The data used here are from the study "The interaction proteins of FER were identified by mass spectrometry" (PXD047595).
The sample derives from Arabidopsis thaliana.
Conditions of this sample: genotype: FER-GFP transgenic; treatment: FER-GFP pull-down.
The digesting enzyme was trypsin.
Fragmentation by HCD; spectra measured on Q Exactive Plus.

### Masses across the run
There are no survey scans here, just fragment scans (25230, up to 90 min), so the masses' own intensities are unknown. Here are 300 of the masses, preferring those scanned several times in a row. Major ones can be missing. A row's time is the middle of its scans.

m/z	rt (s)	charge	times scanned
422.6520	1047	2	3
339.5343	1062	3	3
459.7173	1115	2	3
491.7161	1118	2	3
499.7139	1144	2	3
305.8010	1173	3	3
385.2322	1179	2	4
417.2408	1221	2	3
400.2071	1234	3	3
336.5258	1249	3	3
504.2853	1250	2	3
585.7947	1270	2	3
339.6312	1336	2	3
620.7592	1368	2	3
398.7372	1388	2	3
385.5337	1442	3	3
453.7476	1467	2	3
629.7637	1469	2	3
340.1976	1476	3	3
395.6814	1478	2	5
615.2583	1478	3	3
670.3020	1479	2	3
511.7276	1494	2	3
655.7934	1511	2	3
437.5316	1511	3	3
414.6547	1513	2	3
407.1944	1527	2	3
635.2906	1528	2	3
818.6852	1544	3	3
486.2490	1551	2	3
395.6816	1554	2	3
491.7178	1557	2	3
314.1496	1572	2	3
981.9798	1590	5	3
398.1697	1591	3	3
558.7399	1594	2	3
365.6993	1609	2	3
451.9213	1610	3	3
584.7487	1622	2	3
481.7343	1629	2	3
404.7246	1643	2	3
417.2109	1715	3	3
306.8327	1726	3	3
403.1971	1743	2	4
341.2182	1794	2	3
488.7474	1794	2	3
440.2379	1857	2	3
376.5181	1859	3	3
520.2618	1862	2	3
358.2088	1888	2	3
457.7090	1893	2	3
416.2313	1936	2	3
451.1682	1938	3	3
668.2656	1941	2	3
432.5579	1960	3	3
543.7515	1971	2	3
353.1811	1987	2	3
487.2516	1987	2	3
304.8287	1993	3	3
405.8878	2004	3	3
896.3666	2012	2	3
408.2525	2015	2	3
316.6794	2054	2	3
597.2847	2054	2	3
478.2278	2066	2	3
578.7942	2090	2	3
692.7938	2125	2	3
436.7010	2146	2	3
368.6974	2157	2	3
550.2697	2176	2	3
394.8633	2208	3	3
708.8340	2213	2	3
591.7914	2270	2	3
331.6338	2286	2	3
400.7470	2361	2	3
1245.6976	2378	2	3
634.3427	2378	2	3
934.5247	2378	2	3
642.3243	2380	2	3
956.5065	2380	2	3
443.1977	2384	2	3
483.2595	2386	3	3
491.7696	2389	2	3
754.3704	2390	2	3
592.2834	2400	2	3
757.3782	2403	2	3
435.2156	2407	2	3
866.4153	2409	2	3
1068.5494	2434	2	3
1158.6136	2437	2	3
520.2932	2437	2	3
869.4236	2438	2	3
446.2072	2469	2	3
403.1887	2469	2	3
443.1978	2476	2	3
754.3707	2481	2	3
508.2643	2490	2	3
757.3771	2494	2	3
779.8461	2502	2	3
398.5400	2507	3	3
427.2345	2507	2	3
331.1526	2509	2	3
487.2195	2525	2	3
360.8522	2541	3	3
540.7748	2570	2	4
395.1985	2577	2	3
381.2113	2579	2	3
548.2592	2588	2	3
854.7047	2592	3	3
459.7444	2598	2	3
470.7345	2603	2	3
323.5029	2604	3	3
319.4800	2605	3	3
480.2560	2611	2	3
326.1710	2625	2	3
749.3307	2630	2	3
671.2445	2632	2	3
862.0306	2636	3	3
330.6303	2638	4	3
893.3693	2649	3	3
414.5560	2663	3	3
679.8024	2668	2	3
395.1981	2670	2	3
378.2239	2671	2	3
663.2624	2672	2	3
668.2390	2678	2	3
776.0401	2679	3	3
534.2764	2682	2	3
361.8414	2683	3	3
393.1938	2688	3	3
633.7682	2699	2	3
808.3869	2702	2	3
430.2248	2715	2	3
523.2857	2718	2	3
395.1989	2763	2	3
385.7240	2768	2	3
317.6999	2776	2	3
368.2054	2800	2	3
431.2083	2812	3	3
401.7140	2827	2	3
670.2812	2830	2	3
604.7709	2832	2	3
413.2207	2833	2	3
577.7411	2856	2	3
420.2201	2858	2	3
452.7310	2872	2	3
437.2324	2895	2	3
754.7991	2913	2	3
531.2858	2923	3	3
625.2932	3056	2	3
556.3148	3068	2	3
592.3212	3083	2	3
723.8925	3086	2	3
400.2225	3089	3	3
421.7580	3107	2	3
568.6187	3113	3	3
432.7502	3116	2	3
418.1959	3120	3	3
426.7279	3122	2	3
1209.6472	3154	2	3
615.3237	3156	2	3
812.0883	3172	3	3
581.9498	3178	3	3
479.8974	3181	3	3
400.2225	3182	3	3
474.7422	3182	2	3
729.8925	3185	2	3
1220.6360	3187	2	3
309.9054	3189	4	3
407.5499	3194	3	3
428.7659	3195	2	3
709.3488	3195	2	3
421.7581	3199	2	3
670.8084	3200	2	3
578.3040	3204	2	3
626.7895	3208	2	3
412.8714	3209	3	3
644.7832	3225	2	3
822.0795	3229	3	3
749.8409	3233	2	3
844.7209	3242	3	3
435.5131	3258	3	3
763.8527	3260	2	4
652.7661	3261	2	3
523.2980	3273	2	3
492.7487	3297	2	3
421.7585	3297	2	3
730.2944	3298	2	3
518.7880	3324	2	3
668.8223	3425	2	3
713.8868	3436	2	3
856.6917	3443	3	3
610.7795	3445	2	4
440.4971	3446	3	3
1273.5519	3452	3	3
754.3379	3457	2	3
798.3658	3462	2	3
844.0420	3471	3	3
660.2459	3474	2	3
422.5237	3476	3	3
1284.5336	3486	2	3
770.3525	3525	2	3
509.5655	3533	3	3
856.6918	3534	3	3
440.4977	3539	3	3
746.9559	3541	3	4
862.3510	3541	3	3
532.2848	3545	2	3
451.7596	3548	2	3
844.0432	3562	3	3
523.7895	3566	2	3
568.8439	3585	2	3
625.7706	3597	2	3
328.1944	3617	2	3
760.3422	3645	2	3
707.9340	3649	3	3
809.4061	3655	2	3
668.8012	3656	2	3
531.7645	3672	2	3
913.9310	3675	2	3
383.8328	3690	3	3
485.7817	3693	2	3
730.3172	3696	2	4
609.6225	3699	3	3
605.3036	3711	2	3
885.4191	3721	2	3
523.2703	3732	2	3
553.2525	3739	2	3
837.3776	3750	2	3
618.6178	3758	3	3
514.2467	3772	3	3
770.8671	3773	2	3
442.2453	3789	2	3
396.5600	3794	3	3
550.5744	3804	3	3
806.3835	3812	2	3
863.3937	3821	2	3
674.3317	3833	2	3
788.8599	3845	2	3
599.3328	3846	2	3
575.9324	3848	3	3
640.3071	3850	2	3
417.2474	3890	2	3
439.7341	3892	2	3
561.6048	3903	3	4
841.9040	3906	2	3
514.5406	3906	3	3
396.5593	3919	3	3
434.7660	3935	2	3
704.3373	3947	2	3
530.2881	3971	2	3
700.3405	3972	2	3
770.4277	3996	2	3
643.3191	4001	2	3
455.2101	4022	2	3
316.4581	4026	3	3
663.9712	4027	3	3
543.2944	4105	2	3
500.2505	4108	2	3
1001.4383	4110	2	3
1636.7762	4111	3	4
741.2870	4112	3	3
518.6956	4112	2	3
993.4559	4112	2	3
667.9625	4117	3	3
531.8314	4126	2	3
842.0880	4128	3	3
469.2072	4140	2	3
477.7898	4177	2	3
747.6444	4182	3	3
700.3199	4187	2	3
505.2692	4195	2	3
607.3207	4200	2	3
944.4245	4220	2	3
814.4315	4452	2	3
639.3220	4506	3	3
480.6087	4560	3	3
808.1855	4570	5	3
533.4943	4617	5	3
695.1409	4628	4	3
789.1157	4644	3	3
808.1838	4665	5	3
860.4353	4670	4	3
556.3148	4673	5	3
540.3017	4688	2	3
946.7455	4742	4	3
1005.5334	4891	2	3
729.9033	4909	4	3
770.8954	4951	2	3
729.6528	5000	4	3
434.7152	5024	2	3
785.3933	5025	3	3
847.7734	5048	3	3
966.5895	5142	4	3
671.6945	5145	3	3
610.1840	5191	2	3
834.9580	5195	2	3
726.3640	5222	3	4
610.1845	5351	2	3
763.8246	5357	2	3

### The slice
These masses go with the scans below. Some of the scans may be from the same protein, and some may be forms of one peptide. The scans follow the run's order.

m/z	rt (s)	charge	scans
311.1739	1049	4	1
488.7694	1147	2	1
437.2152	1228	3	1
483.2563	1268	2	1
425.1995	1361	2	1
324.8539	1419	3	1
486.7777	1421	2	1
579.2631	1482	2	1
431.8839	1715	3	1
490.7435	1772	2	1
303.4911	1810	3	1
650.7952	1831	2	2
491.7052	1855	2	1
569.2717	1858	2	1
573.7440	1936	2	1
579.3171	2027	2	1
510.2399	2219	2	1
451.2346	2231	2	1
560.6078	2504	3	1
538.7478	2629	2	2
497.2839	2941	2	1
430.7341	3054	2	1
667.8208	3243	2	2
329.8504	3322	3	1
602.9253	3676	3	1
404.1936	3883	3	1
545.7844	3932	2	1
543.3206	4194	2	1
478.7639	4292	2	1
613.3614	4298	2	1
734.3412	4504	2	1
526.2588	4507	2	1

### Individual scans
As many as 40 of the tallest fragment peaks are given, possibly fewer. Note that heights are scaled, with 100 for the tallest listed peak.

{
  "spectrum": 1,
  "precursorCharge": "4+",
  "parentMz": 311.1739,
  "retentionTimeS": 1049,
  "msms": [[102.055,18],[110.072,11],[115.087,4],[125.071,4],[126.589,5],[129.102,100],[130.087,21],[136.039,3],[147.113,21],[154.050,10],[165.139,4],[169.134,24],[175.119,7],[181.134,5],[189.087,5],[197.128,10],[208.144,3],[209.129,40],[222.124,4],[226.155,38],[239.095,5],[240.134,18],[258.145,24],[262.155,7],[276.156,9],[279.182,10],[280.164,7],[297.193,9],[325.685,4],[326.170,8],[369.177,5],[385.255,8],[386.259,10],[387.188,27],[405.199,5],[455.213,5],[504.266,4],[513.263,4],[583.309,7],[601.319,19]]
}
Suggested sequence: KPASEKPVEEK
Certainty: 99%
Protein: Histone H2B.11 (At5g59910, P40283)
Peak assignments:
| m/z | ion |
|---|---|
| 147.113 | y1 |
| 276.156 | y2 |
| 405.199 | y3 |
| 504.266 | y4 |
| 601.319 | y5 |
| 226.155 | b2 |
| 297.193 | b3 |
| 513.263 | b5 |
| 129.102 | y1-H2O |
| 130.087 | y1-NH3 |
| 258.145 | y2-H2O |
| 387.188 | y3-H2O |
| 583.309 | y5-H2O |
| 208.144 | b2-H2O |
| 209.129 | b2-NH3 |
| 279.182 | b3-H2O |
| 280.164 | b3-NH3 |
| 169.134 | PV-CO internal |
| 197.128 | PV internal |
| 326.170 | PVE internal |
| 455.213 | PVEE internal |
| 102.055 | E immonium |

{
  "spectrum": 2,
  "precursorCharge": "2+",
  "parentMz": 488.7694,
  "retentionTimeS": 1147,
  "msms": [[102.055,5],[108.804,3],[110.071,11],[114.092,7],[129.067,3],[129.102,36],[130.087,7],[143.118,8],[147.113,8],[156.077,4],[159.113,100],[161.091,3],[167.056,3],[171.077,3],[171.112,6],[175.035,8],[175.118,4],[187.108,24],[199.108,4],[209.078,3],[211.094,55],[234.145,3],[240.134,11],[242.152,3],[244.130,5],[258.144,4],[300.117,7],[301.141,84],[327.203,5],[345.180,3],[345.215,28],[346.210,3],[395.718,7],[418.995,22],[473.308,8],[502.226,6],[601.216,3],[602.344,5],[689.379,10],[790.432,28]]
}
Suggested sequence: SVTSEKPTK
Certainty: 99%
Protein: 2-C-methyl-D-erythritol 2,4-cyclodiphosphate synthase, chloroplastic (ISPF, Q9CAK8)
Peak assignments:
| m/z | ion |
|---|---|
| 147.113 | y1 |
| 345.215 | y3 |
| 473.308 | y4 |
| 602.344 | y5 |
| 689.379 | y6 |
| 790.432 | y7 |
| 395.718 | y7²⁺ |
| 187.108 | b2 |
| 129.102 | y1-H2O |
| 130.087 | y1-NH3 |
| 327.203 | y3-H2O |
| 159.113 | a2 |
| 171.112 | PT-CO internal |
| 199.108 | PT internal |
| 240.134 | EK-H2O internal |
| 258.144 | EK internal |
| 102.055 | E immonium |

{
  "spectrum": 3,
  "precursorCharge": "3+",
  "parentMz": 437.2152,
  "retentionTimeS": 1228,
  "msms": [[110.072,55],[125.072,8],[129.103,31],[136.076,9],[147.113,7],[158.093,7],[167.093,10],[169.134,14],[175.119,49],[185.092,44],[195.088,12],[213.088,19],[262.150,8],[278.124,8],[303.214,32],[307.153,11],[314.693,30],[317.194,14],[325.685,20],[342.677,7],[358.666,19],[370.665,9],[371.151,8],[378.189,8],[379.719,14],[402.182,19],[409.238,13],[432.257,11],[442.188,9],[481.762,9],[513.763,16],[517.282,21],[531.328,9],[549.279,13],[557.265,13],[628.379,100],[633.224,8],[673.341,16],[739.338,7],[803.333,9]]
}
Suggested sequence: DPAGM(ox)GHPVEKR
Certainty: 99%
Protein: ATP sulfurylase 1, chloroplastic (APS1, Q9LIK9) (or a close relative)
Peak assignments:
| m/z | ion |
|---|---|
| 175.119 | y1 |
| 303.214 | y2 |
| 432.257 | y3 |
| 531.328 | y4 |
| 628.379 | y5 |
| 314.693 | y5²⁺ |
| 513.763 | y9²⁺ |
| 549.279 | y10²⁺ |
| 213.088 | b2 |
| 158.093 | y1-NH3 |
| 481.762 | y9-CH4SO²⁺ |
| 517.282 | y10-CH4SO²⁺ |
| 185.092 | a2 |
| 167.093 | GH-CO internal |
| 195.088 | GH internal |
| 110.072 | H immonium |

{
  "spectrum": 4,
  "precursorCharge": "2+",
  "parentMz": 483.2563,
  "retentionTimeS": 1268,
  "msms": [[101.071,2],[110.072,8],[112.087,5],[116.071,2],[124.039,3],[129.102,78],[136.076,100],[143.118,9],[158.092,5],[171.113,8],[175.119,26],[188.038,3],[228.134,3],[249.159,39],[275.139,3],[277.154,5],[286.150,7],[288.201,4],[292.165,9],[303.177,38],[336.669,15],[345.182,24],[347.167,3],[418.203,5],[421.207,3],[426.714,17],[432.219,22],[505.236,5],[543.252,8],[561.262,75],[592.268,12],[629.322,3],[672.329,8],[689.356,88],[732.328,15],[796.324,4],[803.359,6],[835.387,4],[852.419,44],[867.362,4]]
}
Suggested sequence: IYKEEQR
Certainty: 99%
Protein: NADH dehydrogenase [ubiquinone] iron-sulfur protein 5-A (At2g47690, O82238) (or a close relative)
Peak assignments:
| m/z | ion |
|---|---|
| 175.119 | y1 |
| 303.177 | y2 |
| 432.219 | y3 |
| 561.262 | y4 |
| 689.356 | y5 |
| 345.182 | y5²⁺ |
| 852.419 | y6 |
| 426.714 | y6²⁺ |
| 277.154 | b2 |
| 158.092 | y1-NH3 |
| 286.150 | y2-NH3 |
| 543.252 | y4-H2O |
| 672.329 | y5-NH3 |
| 336.669 | y5-NH3²⁺ |
| 835.387 | y6-NH3 |
| 418.203 | y6-NH3²⁺ |
| 249.159 | a2 |
| 292.165 | YK internal |
| 421.207 | YKE internal |
| 101.071 | Q immonium |
| 112.087 | R-NH3 immonium |
| 136.076 | Y immonium |

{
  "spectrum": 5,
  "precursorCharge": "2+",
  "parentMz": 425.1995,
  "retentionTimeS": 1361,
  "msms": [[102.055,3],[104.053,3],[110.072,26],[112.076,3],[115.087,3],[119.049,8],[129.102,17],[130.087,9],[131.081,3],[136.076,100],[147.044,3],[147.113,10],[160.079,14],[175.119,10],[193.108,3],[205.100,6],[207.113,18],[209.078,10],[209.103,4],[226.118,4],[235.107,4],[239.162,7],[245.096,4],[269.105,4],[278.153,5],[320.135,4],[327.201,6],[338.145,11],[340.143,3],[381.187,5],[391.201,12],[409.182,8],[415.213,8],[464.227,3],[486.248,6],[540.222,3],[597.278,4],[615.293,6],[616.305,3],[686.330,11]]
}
Suggested sequence: YAEAHMK
Certainty: 99%
Protein: L-ascorbate peroxidase 1, cytosolic (APX1, Q05431)
Peak assignments:
| m/z | ion |
|---|---|
| 147.113 | y1 |
| 278.153 | y2 |
| 415.213 | y3 |
| 486.248 | y4 |
| 615.293 | y5 |
| 686.330 | y6 |
| 235.107 | b2 |
| 129.102 | y1-H2O |
| 130.087 | y1-NH3 |
| 597.278 | y5-H2O |
| 207.113 | a2 |
| 209.103 | AH internal |
| 269.105 | HM internal |
| 320.135 | EAH-H2O internal |
| 338.145 | EAH internal |
| 340.143 | AHM internal |
| 409.182 | AEAH internal |
| 102.055 | E immonium |
| 104.053 | M immonium |
| 110.072 | H immonium |
| 136.076 | Y immonium |

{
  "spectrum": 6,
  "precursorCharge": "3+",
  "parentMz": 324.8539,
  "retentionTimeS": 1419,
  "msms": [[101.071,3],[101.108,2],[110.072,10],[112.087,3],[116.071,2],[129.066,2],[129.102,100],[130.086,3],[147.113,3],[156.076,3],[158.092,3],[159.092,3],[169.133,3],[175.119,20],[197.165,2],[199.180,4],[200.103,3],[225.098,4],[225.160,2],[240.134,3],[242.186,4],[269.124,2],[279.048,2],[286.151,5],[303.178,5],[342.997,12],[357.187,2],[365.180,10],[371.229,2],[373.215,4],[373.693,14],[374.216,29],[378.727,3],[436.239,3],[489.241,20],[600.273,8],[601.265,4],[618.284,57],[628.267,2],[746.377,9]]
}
Suggested sequence: ILKEDAQR
Certainty: 99%
Protein: 26S proteasome regulatory subunit 6A homolog A (RPT5A, Q9SEI2)
Peak assignments:
| m/z | ion |
|---|---|
| 175.119 | y1 |
| 303.178 | y2 |
| 374.216 | y3 |
| 489.241 | y4 |
| 618.284 | y5 |
| 746.377 | y6 |
| 373.693 | y6²⁺ |
| 158.092 | y1-NH3 |
| 286.151 | y2-NH3 |
| 357.187 | y3-NH3 |
| 600.273 | y5-H2O |
| 365.180 | y6-NH3²⁺ |
| 169.133 | b3-H2O²⁺ |
| 199.180 | a2 |
| 200.103 | AQ internal |
| 242.186 | LK internal |
| 371.229 | LKE internal |
| 101.071 | Q immonium |
| 101.108 | K immonium |
| 112.087 | R-NH3 immonium |

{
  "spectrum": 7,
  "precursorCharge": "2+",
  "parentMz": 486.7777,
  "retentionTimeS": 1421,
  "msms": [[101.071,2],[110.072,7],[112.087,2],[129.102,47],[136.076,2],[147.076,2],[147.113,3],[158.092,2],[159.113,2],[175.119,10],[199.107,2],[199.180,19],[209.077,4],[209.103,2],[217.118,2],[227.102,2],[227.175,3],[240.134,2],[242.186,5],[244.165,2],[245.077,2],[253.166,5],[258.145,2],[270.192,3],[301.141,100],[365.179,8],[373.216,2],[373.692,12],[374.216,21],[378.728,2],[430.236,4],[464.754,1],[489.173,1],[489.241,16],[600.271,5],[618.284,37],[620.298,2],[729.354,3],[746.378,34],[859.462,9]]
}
The same neutral mass as scan 6, at another charge and at about the same time. Shared peaks include scan 6's y1, y3, y4, y5, y6 and y6²⁺.
Suggested sequence: ILKEDAQR
Certainty: 99%
Protein: 26S proteasome regulatory subunit 6A homolog A (RPT5A, Q9SEI2)
Peak assignments:
| m/z | ion |
|---|---|
| 175.119 | y1 |
| 374.216 | y3 |
| 489.241 | y4 |
| 618.284 | y5 |
| 746.378 | y6 |
| 373.692 | y6²⁺ |
| 859.462 | y7 |
| 430.236 | y7²⁺ |
| 227.175 | b2 |
| 158.092 | y1-NH3 |
| 600.271 | y5-H2O |
| 729.354 | y6-NH3 |
| 365.179 | y6-NH3²⁺ |
| 199.180 | a2 |
| 240.134 | KE-H2O internal |
| 242.186 | LK internal |
| 245.077 | ED internal |
| 258.145 | KE internal |
| 101.071 | Q immonium |
| 112.087 | R-NH3 immonium |

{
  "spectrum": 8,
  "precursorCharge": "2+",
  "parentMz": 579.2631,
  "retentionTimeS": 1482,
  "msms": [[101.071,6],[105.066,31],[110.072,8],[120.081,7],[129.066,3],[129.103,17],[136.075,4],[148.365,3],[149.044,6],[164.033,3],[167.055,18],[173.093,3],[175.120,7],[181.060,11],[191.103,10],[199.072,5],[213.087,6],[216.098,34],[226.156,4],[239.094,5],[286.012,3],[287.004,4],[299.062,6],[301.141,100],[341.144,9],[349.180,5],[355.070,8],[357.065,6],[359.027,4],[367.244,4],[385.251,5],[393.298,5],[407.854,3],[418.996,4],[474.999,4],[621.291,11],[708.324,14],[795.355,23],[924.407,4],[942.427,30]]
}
Suggested sequence: SQFSSGSQSSR
Certainty: 99%
Protein: Keratin, type I cytoskeletal 14 (KRT14, P02533, Homo sapiens) (or a close relative), a common contaminant
Peak assignments:
| m/z | ion |
|---|---|
| 175.120 | y1 |
| 349.180 | y3 |
| 621.291 | y6 |
| 708.324 | y7 |
| 795.355 | y8 |
| 942.427 | y9 |
| 216.098 | b2 |
| 924.407 | y9-H2O |
| 199.072 | b2-NH3 |
| 101.071 | Q immonium |
| 120.081 | F immonium |

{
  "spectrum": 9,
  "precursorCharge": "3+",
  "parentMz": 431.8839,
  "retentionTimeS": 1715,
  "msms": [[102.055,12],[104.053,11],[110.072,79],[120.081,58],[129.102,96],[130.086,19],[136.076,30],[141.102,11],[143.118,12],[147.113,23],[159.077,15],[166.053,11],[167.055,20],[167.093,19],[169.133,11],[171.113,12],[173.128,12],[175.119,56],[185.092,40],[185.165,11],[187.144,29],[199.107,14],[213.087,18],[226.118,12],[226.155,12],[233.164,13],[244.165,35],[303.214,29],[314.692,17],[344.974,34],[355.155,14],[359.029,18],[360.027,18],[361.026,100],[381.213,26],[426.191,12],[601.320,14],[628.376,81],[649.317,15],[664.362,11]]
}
Against scan 3, this peptide measures about 15.99 Da lighter. Shared peaks include that scan's b2, y1, y2, y5 and y5²⁺.
Suggested sequence: DPAGMGHPVEKR
Certainty: 90%
Protein: ATP sulfurylase 1, chloroplastic (APS1, Q9LIK9) (or a close relative)
Peak assignments:
| m/z | ion |
|---|---|
| 175.119 | y1 |
| 303.214 | y2 |
| 628.376 | y5 |
| 314.692 | y5²⁺ |
| 213.087 | b2 |
| 185.092 | a2 |
| 226.118 | PAG internal |
| 102.055 | E immonium |
| 104.053 | M immonium |
| 110.072 | H immonium |

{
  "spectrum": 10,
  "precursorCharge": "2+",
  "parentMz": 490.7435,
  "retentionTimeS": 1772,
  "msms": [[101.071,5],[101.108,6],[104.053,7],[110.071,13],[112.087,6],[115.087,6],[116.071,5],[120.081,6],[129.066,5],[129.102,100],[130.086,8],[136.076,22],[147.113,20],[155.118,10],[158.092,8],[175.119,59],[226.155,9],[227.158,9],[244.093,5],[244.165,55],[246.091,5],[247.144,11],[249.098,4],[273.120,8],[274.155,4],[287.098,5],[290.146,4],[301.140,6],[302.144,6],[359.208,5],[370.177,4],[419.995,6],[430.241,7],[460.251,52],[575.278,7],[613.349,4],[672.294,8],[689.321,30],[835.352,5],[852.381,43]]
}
Suggested sequence: KYNDGLDR
Certainty: 99%
Protein: ATP sulfurylase 1, chloroplastic (APS1, Q9LIK9) (or a close relative)
Peak assignments:
| m/z | ion |
|---|---|
| 175.119 | y1 |
| 290.146 | y2 |
| 460.251 | y4 |
| 575.278 | y5 |
| 689.321 | y6 |
| 852.381 | y7 |
| 158.092 | y1-NH3 |
| 273.120 | y2-NH3 |
| 672.294 | y6-NH3 |
| 835.352 | y7-NH3 |
| 274.155 | b2-H2O |
| 101.108 | a1 |
| 287.098 | NDG internal |
| 112.087 | R-NH3 immonium |
| 136.076 | Y immonium |

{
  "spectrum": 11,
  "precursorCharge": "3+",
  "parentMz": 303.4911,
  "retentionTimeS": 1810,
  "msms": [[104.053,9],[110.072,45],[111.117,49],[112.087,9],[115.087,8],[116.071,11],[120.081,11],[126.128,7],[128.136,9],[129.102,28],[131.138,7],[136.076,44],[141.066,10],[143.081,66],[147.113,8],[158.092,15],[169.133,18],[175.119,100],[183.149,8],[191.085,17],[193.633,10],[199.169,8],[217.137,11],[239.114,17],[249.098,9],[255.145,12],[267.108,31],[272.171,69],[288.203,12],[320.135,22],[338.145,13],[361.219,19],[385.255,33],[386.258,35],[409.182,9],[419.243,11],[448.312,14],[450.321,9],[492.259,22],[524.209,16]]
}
Suggested sequence: HEAADLPR
Certainty: 99%
Protein: ATP sulfurylase 1, chloroplastic (APS1, Q9LIK9) (or a close relative)
Peak assignments:
| m/z | ion |
|---|---|
| 175.119 | y1 |
| 272.171 | y2 |
| 385.255 | y3 |
| 267.108 | b2 |
| 338.145 | b3 |
| 409.182 | b4 |
| 524.209 | b5 |
| 158.092 | y1-NH3 |
| 255.145 | y2-NH3 |
| 249.098 | b2-H2O |
| 320.135 | b3-H2O |
| 239.114 | a2 |
| 115.087 | AA-CO internal |
| 143.081 | AA internal |
| 110.072 | H immonium |
| 112.087 | R-NH3 immonium |

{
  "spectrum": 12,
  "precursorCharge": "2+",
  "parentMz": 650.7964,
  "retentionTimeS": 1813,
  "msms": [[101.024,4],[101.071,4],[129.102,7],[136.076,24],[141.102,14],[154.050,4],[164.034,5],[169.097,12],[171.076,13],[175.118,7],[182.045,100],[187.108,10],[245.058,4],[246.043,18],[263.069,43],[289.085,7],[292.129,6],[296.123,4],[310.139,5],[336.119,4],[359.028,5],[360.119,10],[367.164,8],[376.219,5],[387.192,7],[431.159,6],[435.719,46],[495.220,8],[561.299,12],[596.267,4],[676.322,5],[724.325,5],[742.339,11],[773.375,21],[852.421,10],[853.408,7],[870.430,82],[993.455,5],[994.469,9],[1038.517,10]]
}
Suggested sequence: DM(ox)PAPPDGQTQK
Certainty: 99%
Protein: Hyperosmolality-gated Ca2+ permeable channel 3.1 (OSCA3.1, Q9C8G5)
Peak assignments:
| m/z | ion |
|---|---|
| 376.219 | y3 |
| 561.299 | y5 |
| 676.322 | y6 |
| 773.375 | y7 |
| 387.192 | y7²⁺ |
| 870.430 | y8 |
| 435.719 | y8²⁺ |
| 1038.517 | y10 |
| 263.069 | b2 |
| 360.119 | b3 |
| 431.159 | b4 |
| 129.102 | y1-H2O |
| 852.421 | y8-H2O |
| 853.408 | y8-NH3 |
| 245.058 | b2-H2O |
| 296.123 | b3-CH4SO |
| 367.164 | b4-CH4SO |
| 141.102 | PA-CO internal |
| 169.097 | PA internal |
| 310.139 | PPD internal |
| 495.220 | PPDGQ internal |
| 596.267 | PPDGQT internal |
| 101.071 | Q immonium |

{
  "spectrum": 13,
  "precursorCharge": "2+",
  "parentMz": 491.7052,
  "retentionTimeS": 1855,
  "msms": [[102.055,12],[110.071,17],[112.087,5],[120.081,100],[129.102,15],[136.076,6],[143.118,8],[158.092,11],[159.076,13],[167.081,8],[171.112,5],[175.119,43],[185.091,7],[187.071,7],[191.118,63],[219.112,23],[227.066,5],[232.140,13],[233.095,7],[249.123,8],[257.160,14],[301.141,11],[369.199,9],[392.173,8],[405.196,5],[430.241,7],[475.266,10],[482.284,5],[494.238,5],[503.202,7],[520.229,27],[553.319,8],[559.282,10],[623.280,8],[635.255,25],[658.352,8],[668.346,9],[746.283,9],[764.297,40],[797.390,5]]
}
Suggested sequence: AFEDQC(cam)GR
Certainty: 99%
Protein: Beta carbonic anhydrase 2, chloroplastic (BCA2, P42737) (or a close relative)
Peak assignments:
| m/z | ion |
|---|---|
| 175.119 | y1 |
| 232.140 | y2 |
| 392.173 | y3 |
| 520.229 | y4 |
| 635.255 | y5 |
| 764.297 | y6 |
| 219.112 | b2 |
| 158.092 | y1-NH3 |
| 503.202 | y4-NH3 |
| 746.283 | y6-H2O |
| 191.118 | a2 |
| 102.055 | E immonium |
| 112.087 | R-NH3 immonium |
| 120.081 | F immonium |

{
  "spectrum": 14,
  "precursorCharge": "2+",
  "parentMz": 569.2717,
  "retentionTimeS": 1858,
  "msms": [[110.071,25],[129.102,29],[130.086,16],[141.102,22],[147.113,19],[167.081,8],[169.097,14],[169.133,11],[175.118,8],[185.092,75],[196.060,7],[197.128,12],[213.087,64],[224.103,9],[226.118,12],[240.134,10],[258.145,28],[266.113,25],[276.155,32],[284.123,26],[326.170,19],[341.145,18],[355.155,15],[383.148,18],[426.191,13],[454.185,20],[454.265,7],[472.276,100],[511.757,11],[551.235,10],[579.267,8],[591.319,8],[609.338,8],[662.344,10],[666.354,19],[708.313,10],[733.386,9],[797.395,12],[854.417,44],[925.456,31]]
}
Relative to scan 9, this peptide measures about 156.10 Da lighter. Shared peaks include scan 9's b2. Shifted by that mass: scan 9's y2 to 147.113 (y1 here), y5 to 472.276 (y4 here).
Suggested sequence: DPAGMGHPVEK
Certainty: 99%
Protein: ATP sulfurylase 1, chloroplastic (APS1, Q9LIK9) (or a close relative)
Peak assignments:
| m/z | ion |
|---|---|
| 147.113 | y1 |
| 276.155 | y2 |
| 472.276 | y4 |
| 609.338 | y5 |
| 666.354 | y6 |
| 797.395 | y7 |
| 854.417 | y8 |
| 925.456 | y9 |
| 511.757 | y10²⁺ |
| 213.087 | b2 |
| 284.123 | b3 |
| 341.145 | b4 |
| 129.102 | y1-H2O |
| 130.086 | y1-NH3 |
| 258.145 | y2-H2O |
| 454.265 | y4-H2O |
| 591.319 | y5-H2O |
| 266.113 | b3-H2O |
| 185.092 | a2 |
| 141.102 | PA-CO internal |
| 169.097 | PA internal |
| 169.133 | PV-CO internal |
| 197.128 | PV internal |
| 226.118 | PAG internal |
| 326.170 | PVE internal |
| 383.148 | GMGH internal |
| 551.235 | PAGMGH internal |
| 110.071 | H immonium |

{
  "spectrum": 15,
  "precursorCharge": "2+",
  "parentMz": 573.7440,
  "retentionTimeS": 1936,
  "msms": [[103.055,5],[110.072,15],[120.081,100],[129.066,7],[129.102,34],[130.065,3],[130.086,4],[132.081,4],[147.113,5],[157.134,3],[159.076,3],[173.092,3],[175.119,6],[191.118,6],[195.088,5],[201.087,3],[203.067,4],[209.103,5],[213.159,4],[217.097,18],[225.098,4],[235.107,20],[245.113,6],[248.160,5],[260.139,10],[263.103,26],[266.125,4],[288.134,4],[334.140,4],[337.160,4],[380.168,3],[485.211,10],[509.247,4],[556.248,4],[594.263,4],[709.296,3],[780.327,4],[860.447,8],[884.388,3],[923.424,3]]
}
Suggested sequence: FDAEQAHGANS
Certainty: 70%
Protein: L-ascorbate peroxidase 1, cytosolic (APX1, Q05431), if the peptide is right
Peak assignments:
| m/z | ion |
|---|---|
| 485.211 | y5 |
| 556.248 | y6 |
| 884.388 | y9 |
| 263.103 | b2 |
| 334.140 | b3 |
| 203.067 | y2-NH3 |
| 235.107 | a2 |
| 129.066 | GA internal |
| 173.092 | AE-CO internal |
| 195.088 | HG internal |
| 201.087 | AE internal |
| 209.103 | AH internal |
| 266.125 | AHG internal |
| 337.160 | QAH internal |
| 380.168 | HGAN internal |
| 110.072 | H immonium |
| 120.081 | F immonium |

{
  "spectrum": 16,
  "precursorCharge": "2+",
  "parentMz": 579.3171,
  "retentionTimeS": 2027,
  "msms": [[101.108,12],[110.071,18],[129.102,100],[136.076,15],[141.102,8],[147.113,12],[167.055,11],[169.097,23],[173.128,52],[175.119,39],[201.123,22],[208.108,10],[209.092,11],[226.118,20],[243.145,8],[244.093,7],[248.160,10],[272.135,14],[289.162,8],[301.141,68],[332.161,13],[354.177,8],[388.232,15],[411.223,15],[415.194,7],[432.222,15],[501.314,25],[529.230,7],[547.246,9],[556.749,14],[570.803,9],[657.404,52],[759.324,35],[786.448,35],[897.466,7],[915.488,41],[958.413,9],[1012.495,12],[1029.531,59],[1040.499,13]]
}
Suggested sequence: KNEEGVIVNR
Certainty: 99%
Protein: Ferredoxin--NADP reductase, leaf isozyme 2, chloroplastic (LFNR2, Q8W493)
Peak assignments:
| m/z | ion |
|---|---|
| 175.119 | y1 |
| 289.162 | y2 |
| 388.232 | y3 |
| 501.314 | y4 |
| 657.404 | y6 |
| 786.448 | y7 |
| 915.488 | y8 |
| 1029.531 | y9 |
| 243.145 | b2 |
| 272.135 | y2-NH3 |
| 226.118 | b2-NH3 |
| 354.177 | b3-H2O |
| 101.108 | a1 |
| 570.803 | p-NH3²⁺ |
| 244.093 | NE internal |

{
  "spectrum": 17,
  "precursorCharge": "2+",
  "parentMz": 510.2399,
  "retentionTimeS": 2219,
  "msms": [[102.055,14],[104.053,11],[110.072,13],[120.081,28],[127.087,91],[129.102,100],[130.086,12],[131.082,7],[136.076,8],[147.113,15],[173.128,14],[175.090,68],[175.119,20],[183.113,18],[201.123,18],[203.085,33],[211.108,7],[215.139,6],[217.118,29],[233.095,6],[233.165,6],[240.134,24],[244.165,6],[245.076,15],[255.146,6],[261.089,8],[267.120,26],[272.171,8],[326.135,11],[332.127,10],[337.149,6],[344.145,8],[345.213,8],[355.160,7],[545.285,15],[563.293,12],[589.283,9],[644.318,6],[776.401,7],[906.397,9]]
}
Suggested sequence: AMEVDEKPT
Certainty: 99%
Protein: 26S proteasome regulatory subunit 6A homolog A (RPT5A, Q9SEI2) (or a close relative)
Peak assignments:
| m/z | ion |
|---|---|
| 217.118 | y2 |
| 345.213 | y3 |
| 589.283 | y5 |
| 203.085 | b2 |
| 332.127 | b3 |
| 102.055 | y1-H2O |
| 175.090 | a2 |
| 326.135 | EVD-H2O internal |
| 344.145 | EVD internal |
| 104.053 | M immonium |

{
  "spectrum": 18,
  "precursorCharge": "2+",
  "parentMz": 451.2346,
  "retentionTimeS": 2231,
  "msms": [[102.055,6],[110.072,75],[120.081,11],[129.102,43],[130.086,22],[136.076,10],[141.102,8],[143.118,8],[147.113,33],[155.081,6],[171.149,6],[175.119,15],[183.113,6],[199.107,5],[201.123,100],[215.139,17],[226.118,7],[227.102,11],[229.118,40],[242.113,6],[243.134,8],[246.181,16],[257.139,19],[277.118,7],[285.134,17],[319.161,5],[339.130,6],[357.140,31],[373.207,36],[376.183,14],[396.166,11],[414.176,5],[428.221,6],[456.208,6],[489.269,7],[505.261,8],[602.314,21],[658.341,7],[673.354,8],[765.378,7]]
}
Suggested sequence: DLAPGSDVK
Certainty: 99%
Protein: Ferredoxin--NADP reductase, leaf isozyme 2, chloroplastic (LFNR2, Q8W493)
Peak assignments:
| m/z | ion |
|---|---|
| 147.113 | y1 |
| 246.181 | y2 |
| 505.261 | y5 |
| 602.314 | y6 |
| 673.354 | y7 |
| 229.118 | b2 |
| 129.102 | y1-H2O |
| 130.086 | y1-NH3 |
| 201.123 | a2 |
| 226.118 | APG internal |
| 242.113 | PGS internal |
| 357.140 | PGSD internal |
| 456.208 | PGSDV internal |

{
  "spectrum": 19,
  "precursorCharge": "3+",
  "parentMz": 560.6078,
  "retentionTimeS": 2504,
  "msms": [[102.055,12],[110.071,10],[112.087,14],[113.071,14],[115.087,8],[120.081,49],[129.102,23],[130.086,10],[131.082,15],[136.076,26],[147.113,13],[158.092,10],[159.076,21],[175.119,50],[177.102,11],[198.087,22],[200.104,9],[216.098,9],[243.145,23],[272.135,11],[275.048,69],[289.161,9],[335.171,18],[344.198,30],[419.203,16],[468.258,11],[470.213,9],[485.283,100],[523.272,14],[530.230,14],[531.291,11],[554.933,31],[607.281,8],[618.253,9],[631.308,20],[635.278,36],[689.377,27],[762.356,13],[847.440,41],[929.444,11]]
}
Suggested sequence: RFDSEVSGDREVQR
Certainty: 90%
Protein: 26S proteasome regulatory subunit 6A homolog A (RPT5A, Q9SEI2) (or a close relative)
Peak assignments:
| m/z | ion |
|---|---|
| 175.119 | y1 |
| 531.291 | y4 |
| 344.198 | y5²⁺ |
| 523.272 | y9²⁺ |
| 631.308 | y11²⁺ |
| 762.356 | y13²⁺ |
| 419.203 | b3 |
| 635.278 | b5 |
| 158.092 | y1-NH3 |
| 929.444 | y8-NH3 |
| 618.253 | b5-NH3 |
| 607.281 | a5 |
| 554.933 | p-NH3³⁺ |
| 102.055 | E immonium |
| 112.087 | R-NH3 immonium |
| 120.081 | F immonium |

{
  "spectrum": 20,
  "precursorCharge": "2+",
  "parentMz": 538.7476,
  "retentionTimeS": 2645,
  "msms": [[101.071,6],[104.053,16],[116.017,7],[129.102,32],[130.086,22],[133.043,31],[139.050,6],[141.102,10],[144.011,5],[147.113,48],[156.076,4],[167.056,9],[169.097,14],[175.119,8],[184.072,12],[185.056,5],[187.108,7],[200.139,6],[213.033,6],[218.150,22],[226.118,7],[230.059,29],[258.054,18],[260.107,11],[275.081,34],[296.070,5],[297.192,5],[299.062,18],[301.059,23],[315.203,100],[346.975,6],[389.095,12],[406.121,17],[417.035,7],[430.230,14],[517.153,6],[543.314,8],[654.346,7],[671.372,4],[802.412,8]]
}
Suggested sequence: C(cam)NMQIDPAK
Certainty: 99%
Protein: Mitochondrial phosphate carrier protein 3, mitochondrial (MPT3, Q9FMU6)
Peak assignments:
| m/z | ion |
|---|---|
| 147.113 | y1 |
| 218.150 | y2 |
| 315.203 | y3 |
| 430.230 | y4 |
| 543.314 | y5 |
| 671.372 | y6 |
| 802.412 | y7 |
| 275.081 | b2 |
| 406.121 | b3 |
| 129.102 | y1-H2O |
| 130.086 | y1-NH3 |
| 200.139 | y2-H2O |
| 297.192 | y3-H2O |
| 654.346 | y6-NH3 |
| 258.054 | b2-NH3 |
| 389.095 | b3-NH3 |
| 517.153 | b4-NH3 |
| 133.043 | a1 |
| 141.102 | PA-CO internal |
| 169.097 | PA internal |
| 260.107 | MQ internal |
| 101.071 | Q immonium |
| 104.053 | M immonium |

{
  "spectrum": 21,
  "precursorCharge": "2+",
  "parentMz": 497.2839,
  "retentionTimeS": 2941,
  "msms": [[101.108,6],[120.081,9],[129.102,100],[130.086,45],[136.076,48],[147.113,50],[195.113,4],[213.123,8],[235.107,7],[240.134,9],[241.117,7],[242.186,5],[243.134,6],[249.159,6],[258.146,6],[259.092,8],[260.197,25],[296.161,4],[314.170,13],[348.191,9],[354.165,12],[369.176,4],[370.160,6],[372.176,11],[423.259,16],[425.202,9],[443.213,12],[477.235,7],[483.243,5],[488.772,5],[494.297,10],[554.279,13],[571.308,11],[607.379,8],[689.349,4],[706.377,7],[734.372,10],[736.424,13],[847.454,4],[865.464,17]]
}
Suggested sequence: KEELAYLK
Certainty: 99%
Protein: Keratin, type I cytoskeletal 14 (KRT14, P02533, Homo sapiens) (or a close relative), a common contaminant
Peak assignments:
| m/z | ion |
|---|---|
| 147.113 | y1 |
| 260.197 | y2 |
| 423.259 | y3 |
| 494.297 | y4 |
| 607.379 | y5 |
| 736.424 | y6 |
| 865.464 | y7 |
| 258.146 | b2 |
| 571.308 | b5 |
| 734.372 | b6 |
| 847.454 | b7 |
| 129.102 | y1-H2O |
| 130.086 | y1-NH3 |
| 242.186 | y2-H2O |
| 240.134 | b2-H2O |
| 241.117 | b2-NH3 |
| 369.176 | b3-H2O |
| 370.160 | b3-NH3 |
| 483.243 | b4-NH3 |
| 554.279 | b5-NH3 |
| 101.108 | a1 |
| 706.377 | a6 |
| 488.772 | p-NH3²⁺ |
| 235.107 | AY internal |
| 243.134 | EL internal |
| 259.092 | EE internal |
| 296.161 | ELA-H2O internal |
| 314.170 | ELA internal |
| 348.191 | LAY internal |
| 354.165 | EEL-H2O internal |
| 372.176 | EEL internal |
| 443.213 | EELA internal |
| 477.235 | ELAY internal |
| 136.076 | Y immonium |

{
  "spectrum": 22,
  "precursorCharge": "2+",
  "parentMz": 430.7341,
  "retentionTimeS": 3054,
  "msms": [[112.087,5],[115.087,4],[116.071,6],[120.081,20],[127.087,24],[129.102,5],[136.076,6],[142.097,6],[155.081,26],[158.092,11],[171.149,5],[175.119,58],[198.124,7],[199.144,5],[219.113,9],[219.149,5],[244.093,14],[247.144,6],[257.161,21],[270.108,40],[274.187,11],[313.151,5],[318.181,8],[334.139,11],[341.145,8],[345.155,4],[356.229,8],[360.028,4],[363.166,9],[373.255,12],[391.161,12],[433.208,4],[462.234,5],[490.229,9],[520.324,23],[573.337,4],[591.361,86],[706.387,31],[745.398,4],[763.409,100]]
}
Suggested sequence: PGDAFVVR
Certainty: 99%
Protein: Beta carbonic anhydrase 2, chloroplastic (BCA2, P42737) (or a close relative)
Peak assignments:
| m/z | ion |
|---|---|
| 175.119 | y1 |
| 274.187 | y2 |
| 373.255 | y3 |
| 520.324 | y4 |
| 591.361 | y5 |
| 706.387 | y6 |
| 763.409 | y7 |
| 155.081 | b2 |
| 270.108 | b3 |
| 341.145 | b4 |
| 158.092 | y1-NH3 |
| 257.161 | y2-NH3 |
| 356.229 | y3-NH3 |
| 745.398 | y7-H2O |
| 127.087 | a2 |
| 313.151 | a4 |
| 171.149 | VV-CO internal |
| 199.144 | VV internal |
| 219.113 | AF internal |
| 219.149 | FV-CO internal |
| 244.093 | GDA internal |
| 247.144 | FV internal |
| 318.181 | AFV internal |
| 334.139 | DAF internal |
| 391.161 | GDAF internal |
| 433.208 | DAFV internal |
| 112.087 | R-NH3 immonium |
| 120.081 | F immonium |

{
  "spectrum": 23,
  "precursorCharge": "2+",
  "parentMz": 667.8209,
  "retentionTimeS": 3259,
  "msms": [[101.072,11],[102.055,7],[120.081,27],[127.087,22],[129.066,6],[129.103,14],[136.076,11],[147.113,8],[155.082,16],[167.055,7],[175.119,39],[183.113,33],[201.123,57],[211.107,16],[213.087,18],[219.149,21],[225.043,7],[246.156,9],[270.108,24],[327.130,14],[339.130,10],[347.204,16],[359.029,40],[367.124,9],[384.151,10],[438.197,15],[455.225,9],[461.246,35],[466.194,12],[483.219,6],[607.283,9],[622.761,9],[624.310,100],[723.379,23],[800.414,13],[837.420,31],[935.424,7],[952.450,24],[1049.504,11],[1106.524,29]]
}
Suggested sequence: EVGPDNVYNTAR
Certainty: 99%
Protein: AT4g00300 protein (A_IG005I10.16, O23072)
Peak assignments:
| m/z | ion |
|---|---|
| 175.119 | y1 |
| 246.156 | y2 |
| 347.204 | y3 |
| 461.246 | y4 |
| 624.310 | y5 |
| 723.379 | y6 |
| 837.420 | y7 |
| 952.450 | y8 |
| 1049.504 | y9 |
| 1106.524 | y10 |
| 607.283 | y5-NH3 |
| 935.424 | y8-NH3 |
| 211.107 | b2-H2O |
| 102.055 | a1 |
| 201.123 | a2 |
| 127.087 | GP-CO internal |
| 155.082 | GP internal |
| 213.087 | PD internal |
| 270.108 | GPD internal |
| 327.130 | PDN internal |
| 384.151 | GPDN internal |
| 136.076 | Y immonium |

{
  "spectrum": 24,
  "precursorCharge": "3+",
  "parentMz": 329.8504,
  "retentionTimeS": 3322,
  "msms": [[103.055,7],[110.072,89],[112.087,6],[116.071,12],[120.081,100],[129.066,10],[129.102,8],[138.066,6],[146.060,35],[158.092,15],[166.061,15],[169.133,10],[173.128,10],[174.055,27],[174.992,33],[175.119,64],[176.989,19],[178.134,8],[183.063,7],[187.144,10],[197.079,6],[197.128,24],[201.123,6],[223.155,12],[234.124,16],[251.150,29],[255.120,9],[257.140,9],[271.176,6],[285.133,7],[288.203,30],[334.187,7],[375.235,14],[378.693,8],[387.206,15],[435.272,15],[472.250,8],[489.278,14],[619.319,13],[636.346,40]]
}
Suggested sequence: TLHFNSLR
Certainty: 99%
Protein: ATP sulfurylase 1, chloroplastic (APS1, Q9LIK9)
Peak assignments:
| m/z | ion |
|---|---|
| 175.119 | y1 |
| 288.203 | y2 |
| 375.235 | y3 |
| 489.278 | y4 |
| 636.346 | y5 |
| 387.206 | y6²⁺ |
| 158.092 | y1-NH3 |
| 271.176 | y2-NH3 |
| 472.250 | y4-NH3 |
| 619.319 | y5-NH3 |
| 378.693 | y6-NH3²⁺ |
| 197.128 | b2-H2O |
| 334.187 | b3-H2O |
| 187.144 | a2 |
| 173.128 | SL-CO internal |
| 201.123 | SL internal |
| 223.155 | LH-CO internal |
| 251.150 | LH internal |
| 257.140 | HF-CO internal |
| 285.133 | HF internal |
| 110.072 | H immonium |
| 112.087 | R-NH3 immonium |
| 120.081 | F immonium |

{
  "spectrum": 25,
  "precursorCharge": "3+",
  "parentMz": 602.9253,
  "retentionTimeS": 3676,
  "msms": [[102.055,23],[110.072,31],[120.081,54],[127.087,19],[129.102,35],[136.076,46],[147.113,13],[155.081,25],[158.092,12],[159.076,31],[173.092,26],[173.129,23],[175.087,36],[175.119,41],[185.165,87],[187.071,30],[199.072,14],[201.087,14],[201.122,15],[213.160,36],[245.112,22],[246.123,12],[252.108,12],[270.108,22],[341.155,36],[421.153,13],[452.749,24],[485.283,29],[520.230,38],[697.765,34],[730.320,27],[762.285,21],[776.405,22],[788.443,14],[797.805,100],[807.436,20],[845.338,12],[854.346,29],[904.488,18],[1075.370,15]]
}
Suggested sequence: VLAESESSAFEDQC(cam)GR plus a sodium ion in place of a proton (+21.982 Da), site not determined
Certainty: 40%
Protein: Beta carbonic anhydrase 2, chloroplastic (BCA2, P42737), if the peptide is right
Peak assignments:
| m/z | ion |
|---|---|
| 175.119 | y1 |
| 520.230 | y4 |
| 697.765 | y12²⁺ |
| 762.285 | y13²⁺ |
| 797.805 | y14²⁺ |
| 854.346 | y15²⁺ |
| 213.160 | b2 |
| 158.092 | y1-NH3 |
| 252.108 | y4-NH3²⁺ |
| 845.338 | y15-H2O²⁺ |
| 185.165 | a2 |
| 159.076 | SA internal |
| 173.092 | AE-CO internal |
| 201.087 | AE internal |
| 102.055 | E immonium |
| 120.081 | F immonium |

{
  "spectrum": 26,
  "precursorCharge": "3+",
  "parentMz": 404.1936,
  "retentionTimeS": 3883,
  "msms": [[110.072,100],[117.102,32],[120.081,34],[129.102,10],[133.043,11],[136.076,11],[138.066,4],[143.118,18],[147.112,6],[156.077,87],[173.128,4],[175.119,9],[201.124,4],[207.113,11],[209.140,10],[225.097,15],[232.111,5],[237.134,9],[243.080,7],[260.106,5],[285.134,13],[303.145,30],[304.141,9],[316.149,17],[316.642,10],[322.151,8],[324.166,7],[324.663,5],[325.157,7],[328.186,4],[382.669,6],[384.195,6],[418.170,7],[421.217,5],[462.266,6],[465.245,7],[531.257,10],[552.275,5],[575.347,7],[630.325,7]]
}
Suggested sequence: VC(cam)PSHVLDFH
Certainty: 99%
Protein: Beta carbonic anhydrase 2, chloroplastic (BCA2, P42737)
Peak assignments:
| m/z | ion |
|---|---|
| 156.077 | y1 |
| 303.145 | y2 |
| 418.170 | y3 |
| 531.257 | y4 |
| 630.325 | y5 |
| 384.195 | y6²⁺ |
| 260.106 | b2 |
| 138.066 | y1-H2O |
| 285.134 | y2-H2O |
| 232.111 | a2 |
| 209.140 | HV-CO internal |
| 225.097 | SH internal |
| 237.134 | HV internal |
| 304.141 | PSH-H2O internal |
| 322.151 | PSH internal |
| 324.166 | SHV internal |
| 328.186 | VLD internal |
| 421.217 | PSHV internal |
| 465.245 | HVLD internal |
| 110.072 | H immonium |
| 120.081 | F immonium |
| 133.043 | C(cam) immonium |

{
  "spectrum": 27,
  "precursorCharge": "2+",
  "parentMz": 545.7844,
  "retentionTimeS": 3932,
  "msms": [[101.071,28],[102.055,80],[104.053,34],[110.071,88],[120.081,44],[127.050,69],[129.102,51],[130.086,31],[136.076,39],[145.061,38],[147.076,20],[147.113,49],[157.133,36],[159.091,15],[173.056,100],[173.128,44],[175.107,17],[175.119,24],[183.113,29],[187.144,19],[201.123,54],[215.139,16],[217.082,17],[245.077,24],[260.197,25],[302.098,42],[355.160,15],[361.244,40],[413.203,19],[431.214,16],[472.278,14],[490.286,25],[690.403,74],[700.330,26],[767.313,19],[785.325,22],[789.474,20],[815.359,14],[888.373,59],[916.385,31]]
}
Suggested sequence: GDEVSLETLK
Certainty: 99%
Protein: Large ribosomal subunit protein uL15c (RPL15, P25873)
Peak assignments:
| m/z | ion |
|---|---|
| 147.113 | y1 |
| 260.197 | y2 |
| 361.244 | y3 |
| 490.286 | y4 |
| 690.403 | y6 |
| 789.474 | y7 |
| 173.056 | b2 |
| 302.098 | b3 |
| 129.102 | y1-H2O |
| 130.086 | y1-NH3 |
| 472.278 | y4-H2O |
| 145.061 | a2 |
| 431.214 | SLET internal |
| 102.055 | E immonium |

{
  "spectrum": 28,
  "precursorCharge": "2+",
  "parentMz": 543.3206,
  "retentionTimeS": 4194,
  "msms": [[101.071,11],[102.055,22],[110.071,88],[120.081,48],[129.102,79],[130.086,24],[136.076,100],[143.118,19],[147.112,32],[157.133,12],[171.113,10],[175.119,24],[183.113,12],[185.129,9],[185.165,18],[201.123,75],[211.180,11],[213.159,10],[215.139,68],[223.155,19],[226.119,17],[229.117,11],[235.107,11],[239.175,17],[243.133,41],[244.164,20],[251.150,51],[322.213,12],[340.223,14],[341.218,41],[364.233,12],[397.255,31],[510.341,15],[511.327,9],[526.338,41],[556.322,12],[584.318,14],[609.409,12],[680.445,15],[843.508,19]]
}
Suggested sequence: IEYAVLHLK
Certainty: 99%
Protein: Beta carbonic anhydrase 2, chloroplastic (BCA2, P42737) (or a close relative)
Peak assignments:
| m/z | ion |
|---|---|
| 147.112 | y1 |
| 397.255 | y3 |
| 510.341 | y4 |
| 609.409 | y5 |
| 680.445 | y6 |
| 843.508 | y7 |
| 243.133 | b2 |
| 129.102 | y1-H2O |
| 130.086 | y1-NH3 |
| 215.139 | a2 |
| 143.118 | AV-CO internal |
| 171.113 | AV internal |
| 185.165 | VL-CO internal |
| 213.159 | VL internal |
| 223.155 | LH-CO internal |
| 235.107 | YA internal |
| 251.150 | LH internal |
| 364.233 | LHL internal |
| 102.055 | E immonium |
| 110.071 | H immonium |
| 136.076 | Y immonium |

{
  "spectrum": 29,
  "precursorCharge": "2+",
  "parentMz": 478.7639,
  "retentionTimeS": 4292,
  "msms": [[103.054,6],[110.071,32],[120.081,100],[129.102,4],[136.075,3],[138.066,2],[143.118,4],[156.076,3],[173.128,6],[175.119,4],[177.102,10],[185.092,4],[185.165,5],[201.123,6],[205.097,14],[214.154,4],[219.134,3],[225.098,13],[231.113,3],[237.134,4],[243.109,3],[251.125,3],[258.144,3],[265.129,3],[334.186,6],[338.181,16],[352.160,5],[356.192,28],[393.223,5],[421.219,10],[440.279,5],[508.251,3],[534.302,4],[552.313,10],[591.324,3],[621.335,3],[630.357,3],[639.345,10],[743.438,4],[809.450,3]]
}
Suggested sequence: FGISPVHSI
Certainty: 99%
Protein: Beta carbonic anhydrase 2, chloroplastic (BCA2, P42737)
Peak assignments:
| m/z | ion |
|---|---|
| 219.134 | y2 |
| 356.192 | y3 |
| 552.313 | y5 |
| 639.345 | y6 |
| 809.450 | y8 |
| 205.097 | b2 |
| 201.123 | y2-H2O |
| 338.181 | y3-H2O |
| 534.302 | y5-H2O |
| 621.335 | y6-H2O |
| 177.102 | a2 |
| 185.092 | SP internal |
| 225.098 | HS internal |
| 237.134 | VH internal |
| 258.144 | GIS internal |
| 334.186 | PVH internal |
| 421.219 | SPVH internal |
| 110.071 | H immonium |
| 120.081 | F immonium |

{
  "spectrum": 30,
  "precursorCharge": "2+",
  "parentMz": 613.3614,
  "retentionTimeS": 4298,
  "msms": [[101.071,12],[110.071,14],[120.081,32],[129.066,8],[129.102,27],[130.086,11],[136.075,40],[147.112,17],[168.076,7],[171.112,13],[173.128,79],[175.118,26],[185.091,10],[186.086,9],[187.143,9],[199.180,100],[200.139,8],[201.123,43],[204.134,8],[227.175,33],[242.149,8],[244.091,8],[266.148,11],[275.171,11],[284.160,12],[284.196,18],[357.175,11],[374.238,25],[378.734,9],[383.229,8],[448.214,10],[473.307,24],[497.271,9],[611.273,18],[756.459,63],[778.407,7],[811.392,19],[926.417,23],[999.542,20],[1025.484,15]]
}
Suggested sequence: LLGADPSVVNLK
Certainty: 99%
Protein: 2-C-methyl-D-erythritol 2,4-cyclodiphosphate synthase, chloroplastic (ISPF, Q9CAK8)
Peak assignments:
| m/z | ion |
|---|---|
| 147.112 | y1 |
| 374.238 | y3 |
| 473.307 | y4 |
| 756.459 | y7 |
| 378.734 | y7²⁺ |
| 999.542 | y10 |
| 227.175 | b2 |
| 284.196 | b3 |
| 129.102 | y1-H2O |
| 130.086 | y1-NH3 |
| 199.180 | a2 |
| 242.149 | LGA internal |
| 244.091 | GAD internal |
| 266.148 | PSV-H2O internal |
| 284.160 | PSV internal |
| 357.175 | LGAD internal |
| 383.229 | PSVV internal |
| 497.271 | PSVVN internal |

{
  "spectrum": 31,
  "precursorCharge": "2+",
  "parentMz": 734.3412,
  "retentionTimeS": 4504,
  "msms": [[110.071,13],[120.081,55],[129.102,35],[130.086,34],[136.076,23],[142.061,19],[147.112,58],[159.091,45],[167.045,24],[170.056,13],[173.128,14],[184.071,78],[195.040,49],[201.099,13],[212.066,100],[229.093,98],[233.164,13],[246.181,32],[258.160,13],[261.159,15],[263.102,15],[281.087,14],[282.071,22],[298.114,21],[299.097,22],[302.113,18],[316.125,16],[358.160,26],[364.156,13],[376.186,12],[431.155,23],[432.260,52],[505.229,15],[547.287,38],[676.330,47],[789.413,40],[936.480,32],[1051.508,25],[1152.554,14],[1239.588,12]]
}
Suggested sequence: NNSTDFIEDWVK
Certainty: 99%
Protein: Beta carbonic anhydrase 2, chloroplastic (BCA2, P42737) (or a close relative)
Peak assignments:
| m/z | ion |
|---|---|
| 147.112 | y1 |
| 246.181 | y2 |
| 432.260 | y3 |
| 547.287 | y4 |
| 676.330 | y5 |
| 789.413 | y6 |
| 936.480 | y7 |
| 1051.508 | y8 |
| 1152.554 | y9 |
| 1239.588 | y10 |
| 229.093 | b2 |
| 316.125 | b3 |
| 129.102 | y1-H2O |
| 130.086 | y1-NH3 |
| 212.066 | b2-NH3 |
| 298.114 | b3-H2O |
| 299.097 | b3-NH3 |
| 201.099 | a2 |
| 233.164 | FI-CO internal |
| 261.159 | FI internal |
| 263.102 | DF internal |
| 302.113 | DW internal |
| 358.160 | IED internal |
| 376.186 | DFI internal |
| 431.155 | EDW internal |
| 505.229 | DFIE internal |
| 120.081 | F immonium |
| 159.091 | W immonium |

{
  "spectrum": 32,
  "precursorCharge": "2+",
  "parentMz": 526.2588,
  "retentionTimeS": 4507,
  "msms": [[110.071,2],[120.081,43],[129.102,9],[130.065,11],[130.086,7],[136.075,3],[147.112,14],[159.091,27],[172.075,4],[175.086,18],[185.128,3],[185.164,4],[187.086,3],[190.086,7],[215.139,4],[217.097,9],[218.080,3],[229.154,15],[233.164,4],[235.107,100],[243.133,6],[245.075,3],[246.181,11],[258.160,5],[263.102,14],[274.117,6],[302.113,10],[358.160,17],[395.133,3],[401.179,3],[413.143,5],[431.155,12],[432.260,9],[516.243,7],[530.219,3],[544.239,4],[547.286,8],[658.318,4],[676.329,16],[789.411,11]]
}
Against scan 31, this peptide measures about 416.16 Da lighter. Shared peaks include scan 31's y1, y2, y3, y4, y5 and y6.
Suggested sequence: DFIEDWVK
Certainty: 99%
Protein: Beta carbonic anhydrase 2, chloroplastic (BCA2, P42737) (or a close relative)
Peak assignments:
| m/z | ion |
|---|---|
| 147.112 | y1 |
| 246.181 | y2 |
| 432.260 | y3 |
| 547.286 | y4 |
| 676.329 | y5 |
| 789.411 | y6 |
| 263.102 | b2 |
| 129.102 | y1-H2O |
| 130.086 | y1-NH3 |
| 229.154 | y2-NH3 |
| 658.318 | y5-H2O |
| 235.107 | a2 |
| 215.139 | IE-CO internal |
| 243.133 | IE internal |
| 245.075 | ED internal |
| 274.117 | DW-CO internal |
| 302.113 | DW internal |
| 358.160 | IED internal |
| 401.179 | DWV internal |
| 413.143 | EDW-H2O internal |
| 431.155 | EDW internal |
| 544.239 | IEDW internal |
| 120.081 | F immonium |
| 159.091 | W immonium |

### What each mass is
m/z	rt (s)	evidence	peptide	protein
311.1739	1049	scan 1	KPASEKPVEEK	At5g59910
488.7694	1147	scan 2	SVTSEKPTK	ISPF
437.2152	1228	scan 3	DPAGM(ox)GHPVEKR	APS1 (or a close relative)
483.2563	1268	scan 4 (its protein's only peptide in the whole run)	IYKEEQR	At2g47690 (or a close relative) (rests on one peptide)
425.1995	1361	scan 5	YAEAHMK	APX1
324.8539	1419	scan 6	ILKEDAQR	RPT5A
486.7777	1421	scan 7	ILKEDAQR	RPT5A
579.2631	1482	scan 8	SQFSSGSQSSR	KRT14 of Homo sapiens (or a close relative), a contaminant
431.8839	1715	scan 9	DPAGMGHPVEKR	APS1 (or a close relative)
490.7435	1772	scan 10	KYNDGLDR	APS1 (or a close relative)
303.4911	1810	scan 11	HEAADLPR	APS1 (or a close relative)
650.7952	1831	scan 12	DM(ox)PAPPDGQTQK	OSCA3.1
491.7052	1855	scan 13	AFEDQC(cam)GR	BCA2 (or a close relative)
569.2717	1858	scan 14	DPAGMGHPVEK	APS1 (or a close relative)
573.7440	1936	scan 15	FDAEQAHGANS (uncertain)	APX1, if the peptide is right
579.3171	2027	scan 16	KNEEGVIVNR	LFNR2
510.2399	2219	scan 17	AMEVDEKPT	RPT5A (or a close relative)
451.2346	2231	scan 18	DLAPGSDVK	LFNR2
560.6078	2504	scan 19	RFDSEVSGDREVQR	RPT5A (or a close relative)
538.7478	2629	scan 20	C(cam)NMQIDPAK	MPT3
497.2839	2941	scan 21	KEELAYLK	KRT14 of Homo sapiens (or a close relative), a contaminant
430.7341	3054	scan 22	PGDAFVVR	BCA2 (or a close relative)
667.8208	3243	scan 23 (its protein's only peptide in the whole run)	EVGPDNVYNTAR	AT4g00300 protein (O23072) (rests on one peptide)
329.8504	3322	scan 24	TLHFNSLR	APS1
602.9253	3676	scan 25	VLAESESSAFEDQC(cam)GR, carrying a sodium ion in place of a proton (+21.982 Da) at an undetermined site (only a guess)	BCA2, if the peptide is right
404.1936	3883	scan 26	VC(cam)PSHVLDFH	BCA2
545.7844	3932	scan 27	GDEVSLETLK	RPL15
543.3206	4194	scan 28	IEYAVLHLK	BCA2 (or a close relative)
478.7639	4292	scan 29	FGISPVHSI	BCA2
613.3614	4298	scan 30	LLGADPSVVNLK	ISPF
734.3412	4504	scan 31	NNSTDFIEDWVK	BCA2 (or a close relative)
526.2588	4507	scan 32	DFIEDWVK	BCA2 (or a close relative)

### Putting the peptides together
- Scans 2 and 30: 2 peptides of 2-C-methyl-D-erythritol 2,4-cyclodiphosphate synthase, chloroplastic (ISPF, Q9CAK8). These scans cover residues 63-71 and 193-204 of its 231 residues.
- Scans 3, 9, 10, 11, 14 and 24: 5 peptides of ATP sulfurylase 1, chloroplastic (APS1, Q9LIK9). These scans cover residues 73-80, 114-121, 216-223 and 351-362 of its 463 residues. 4 of the peptides could also come from a close relative.
- Scans 6, 7, 17 and 19: 3 peptides of 26S proteasome regulatory subunit 6A homolog A (RPT5A, Q9SEI2). These scans cover residues 38-45, 159-167 and 280-293 of its 424 residues. 2 of the peptides could also come from a close relative.
- Scans 8 and 21: 2 peptides of Keratin, type I cytoskeletal 14 (KRT14, P02533, Homo sapiens), a common contaminant. These scans cover residues 243-250 and 429-439 of its 472 residues.
- Scans 13, 22, 26, 28, 29, 31 and 32: 7 peptides of Beta carbonic anhydrase 2, chloroplastic (BCA2, P42737). These scans cover residues 167-184, 205-213, 239-250, 267-274 and 323-331 of its 331 residues. 5 of the peptides could also come from a close relative. Scan 25 may belong here too.
- Scans 16 and 18: 2 peptides of Ferredoxin--NADP reductase, leaf isozyme 2, chloroplastic (LFNR2, Q8W493). These scans cover residues 77-86 and 193-201 of its 369 residues.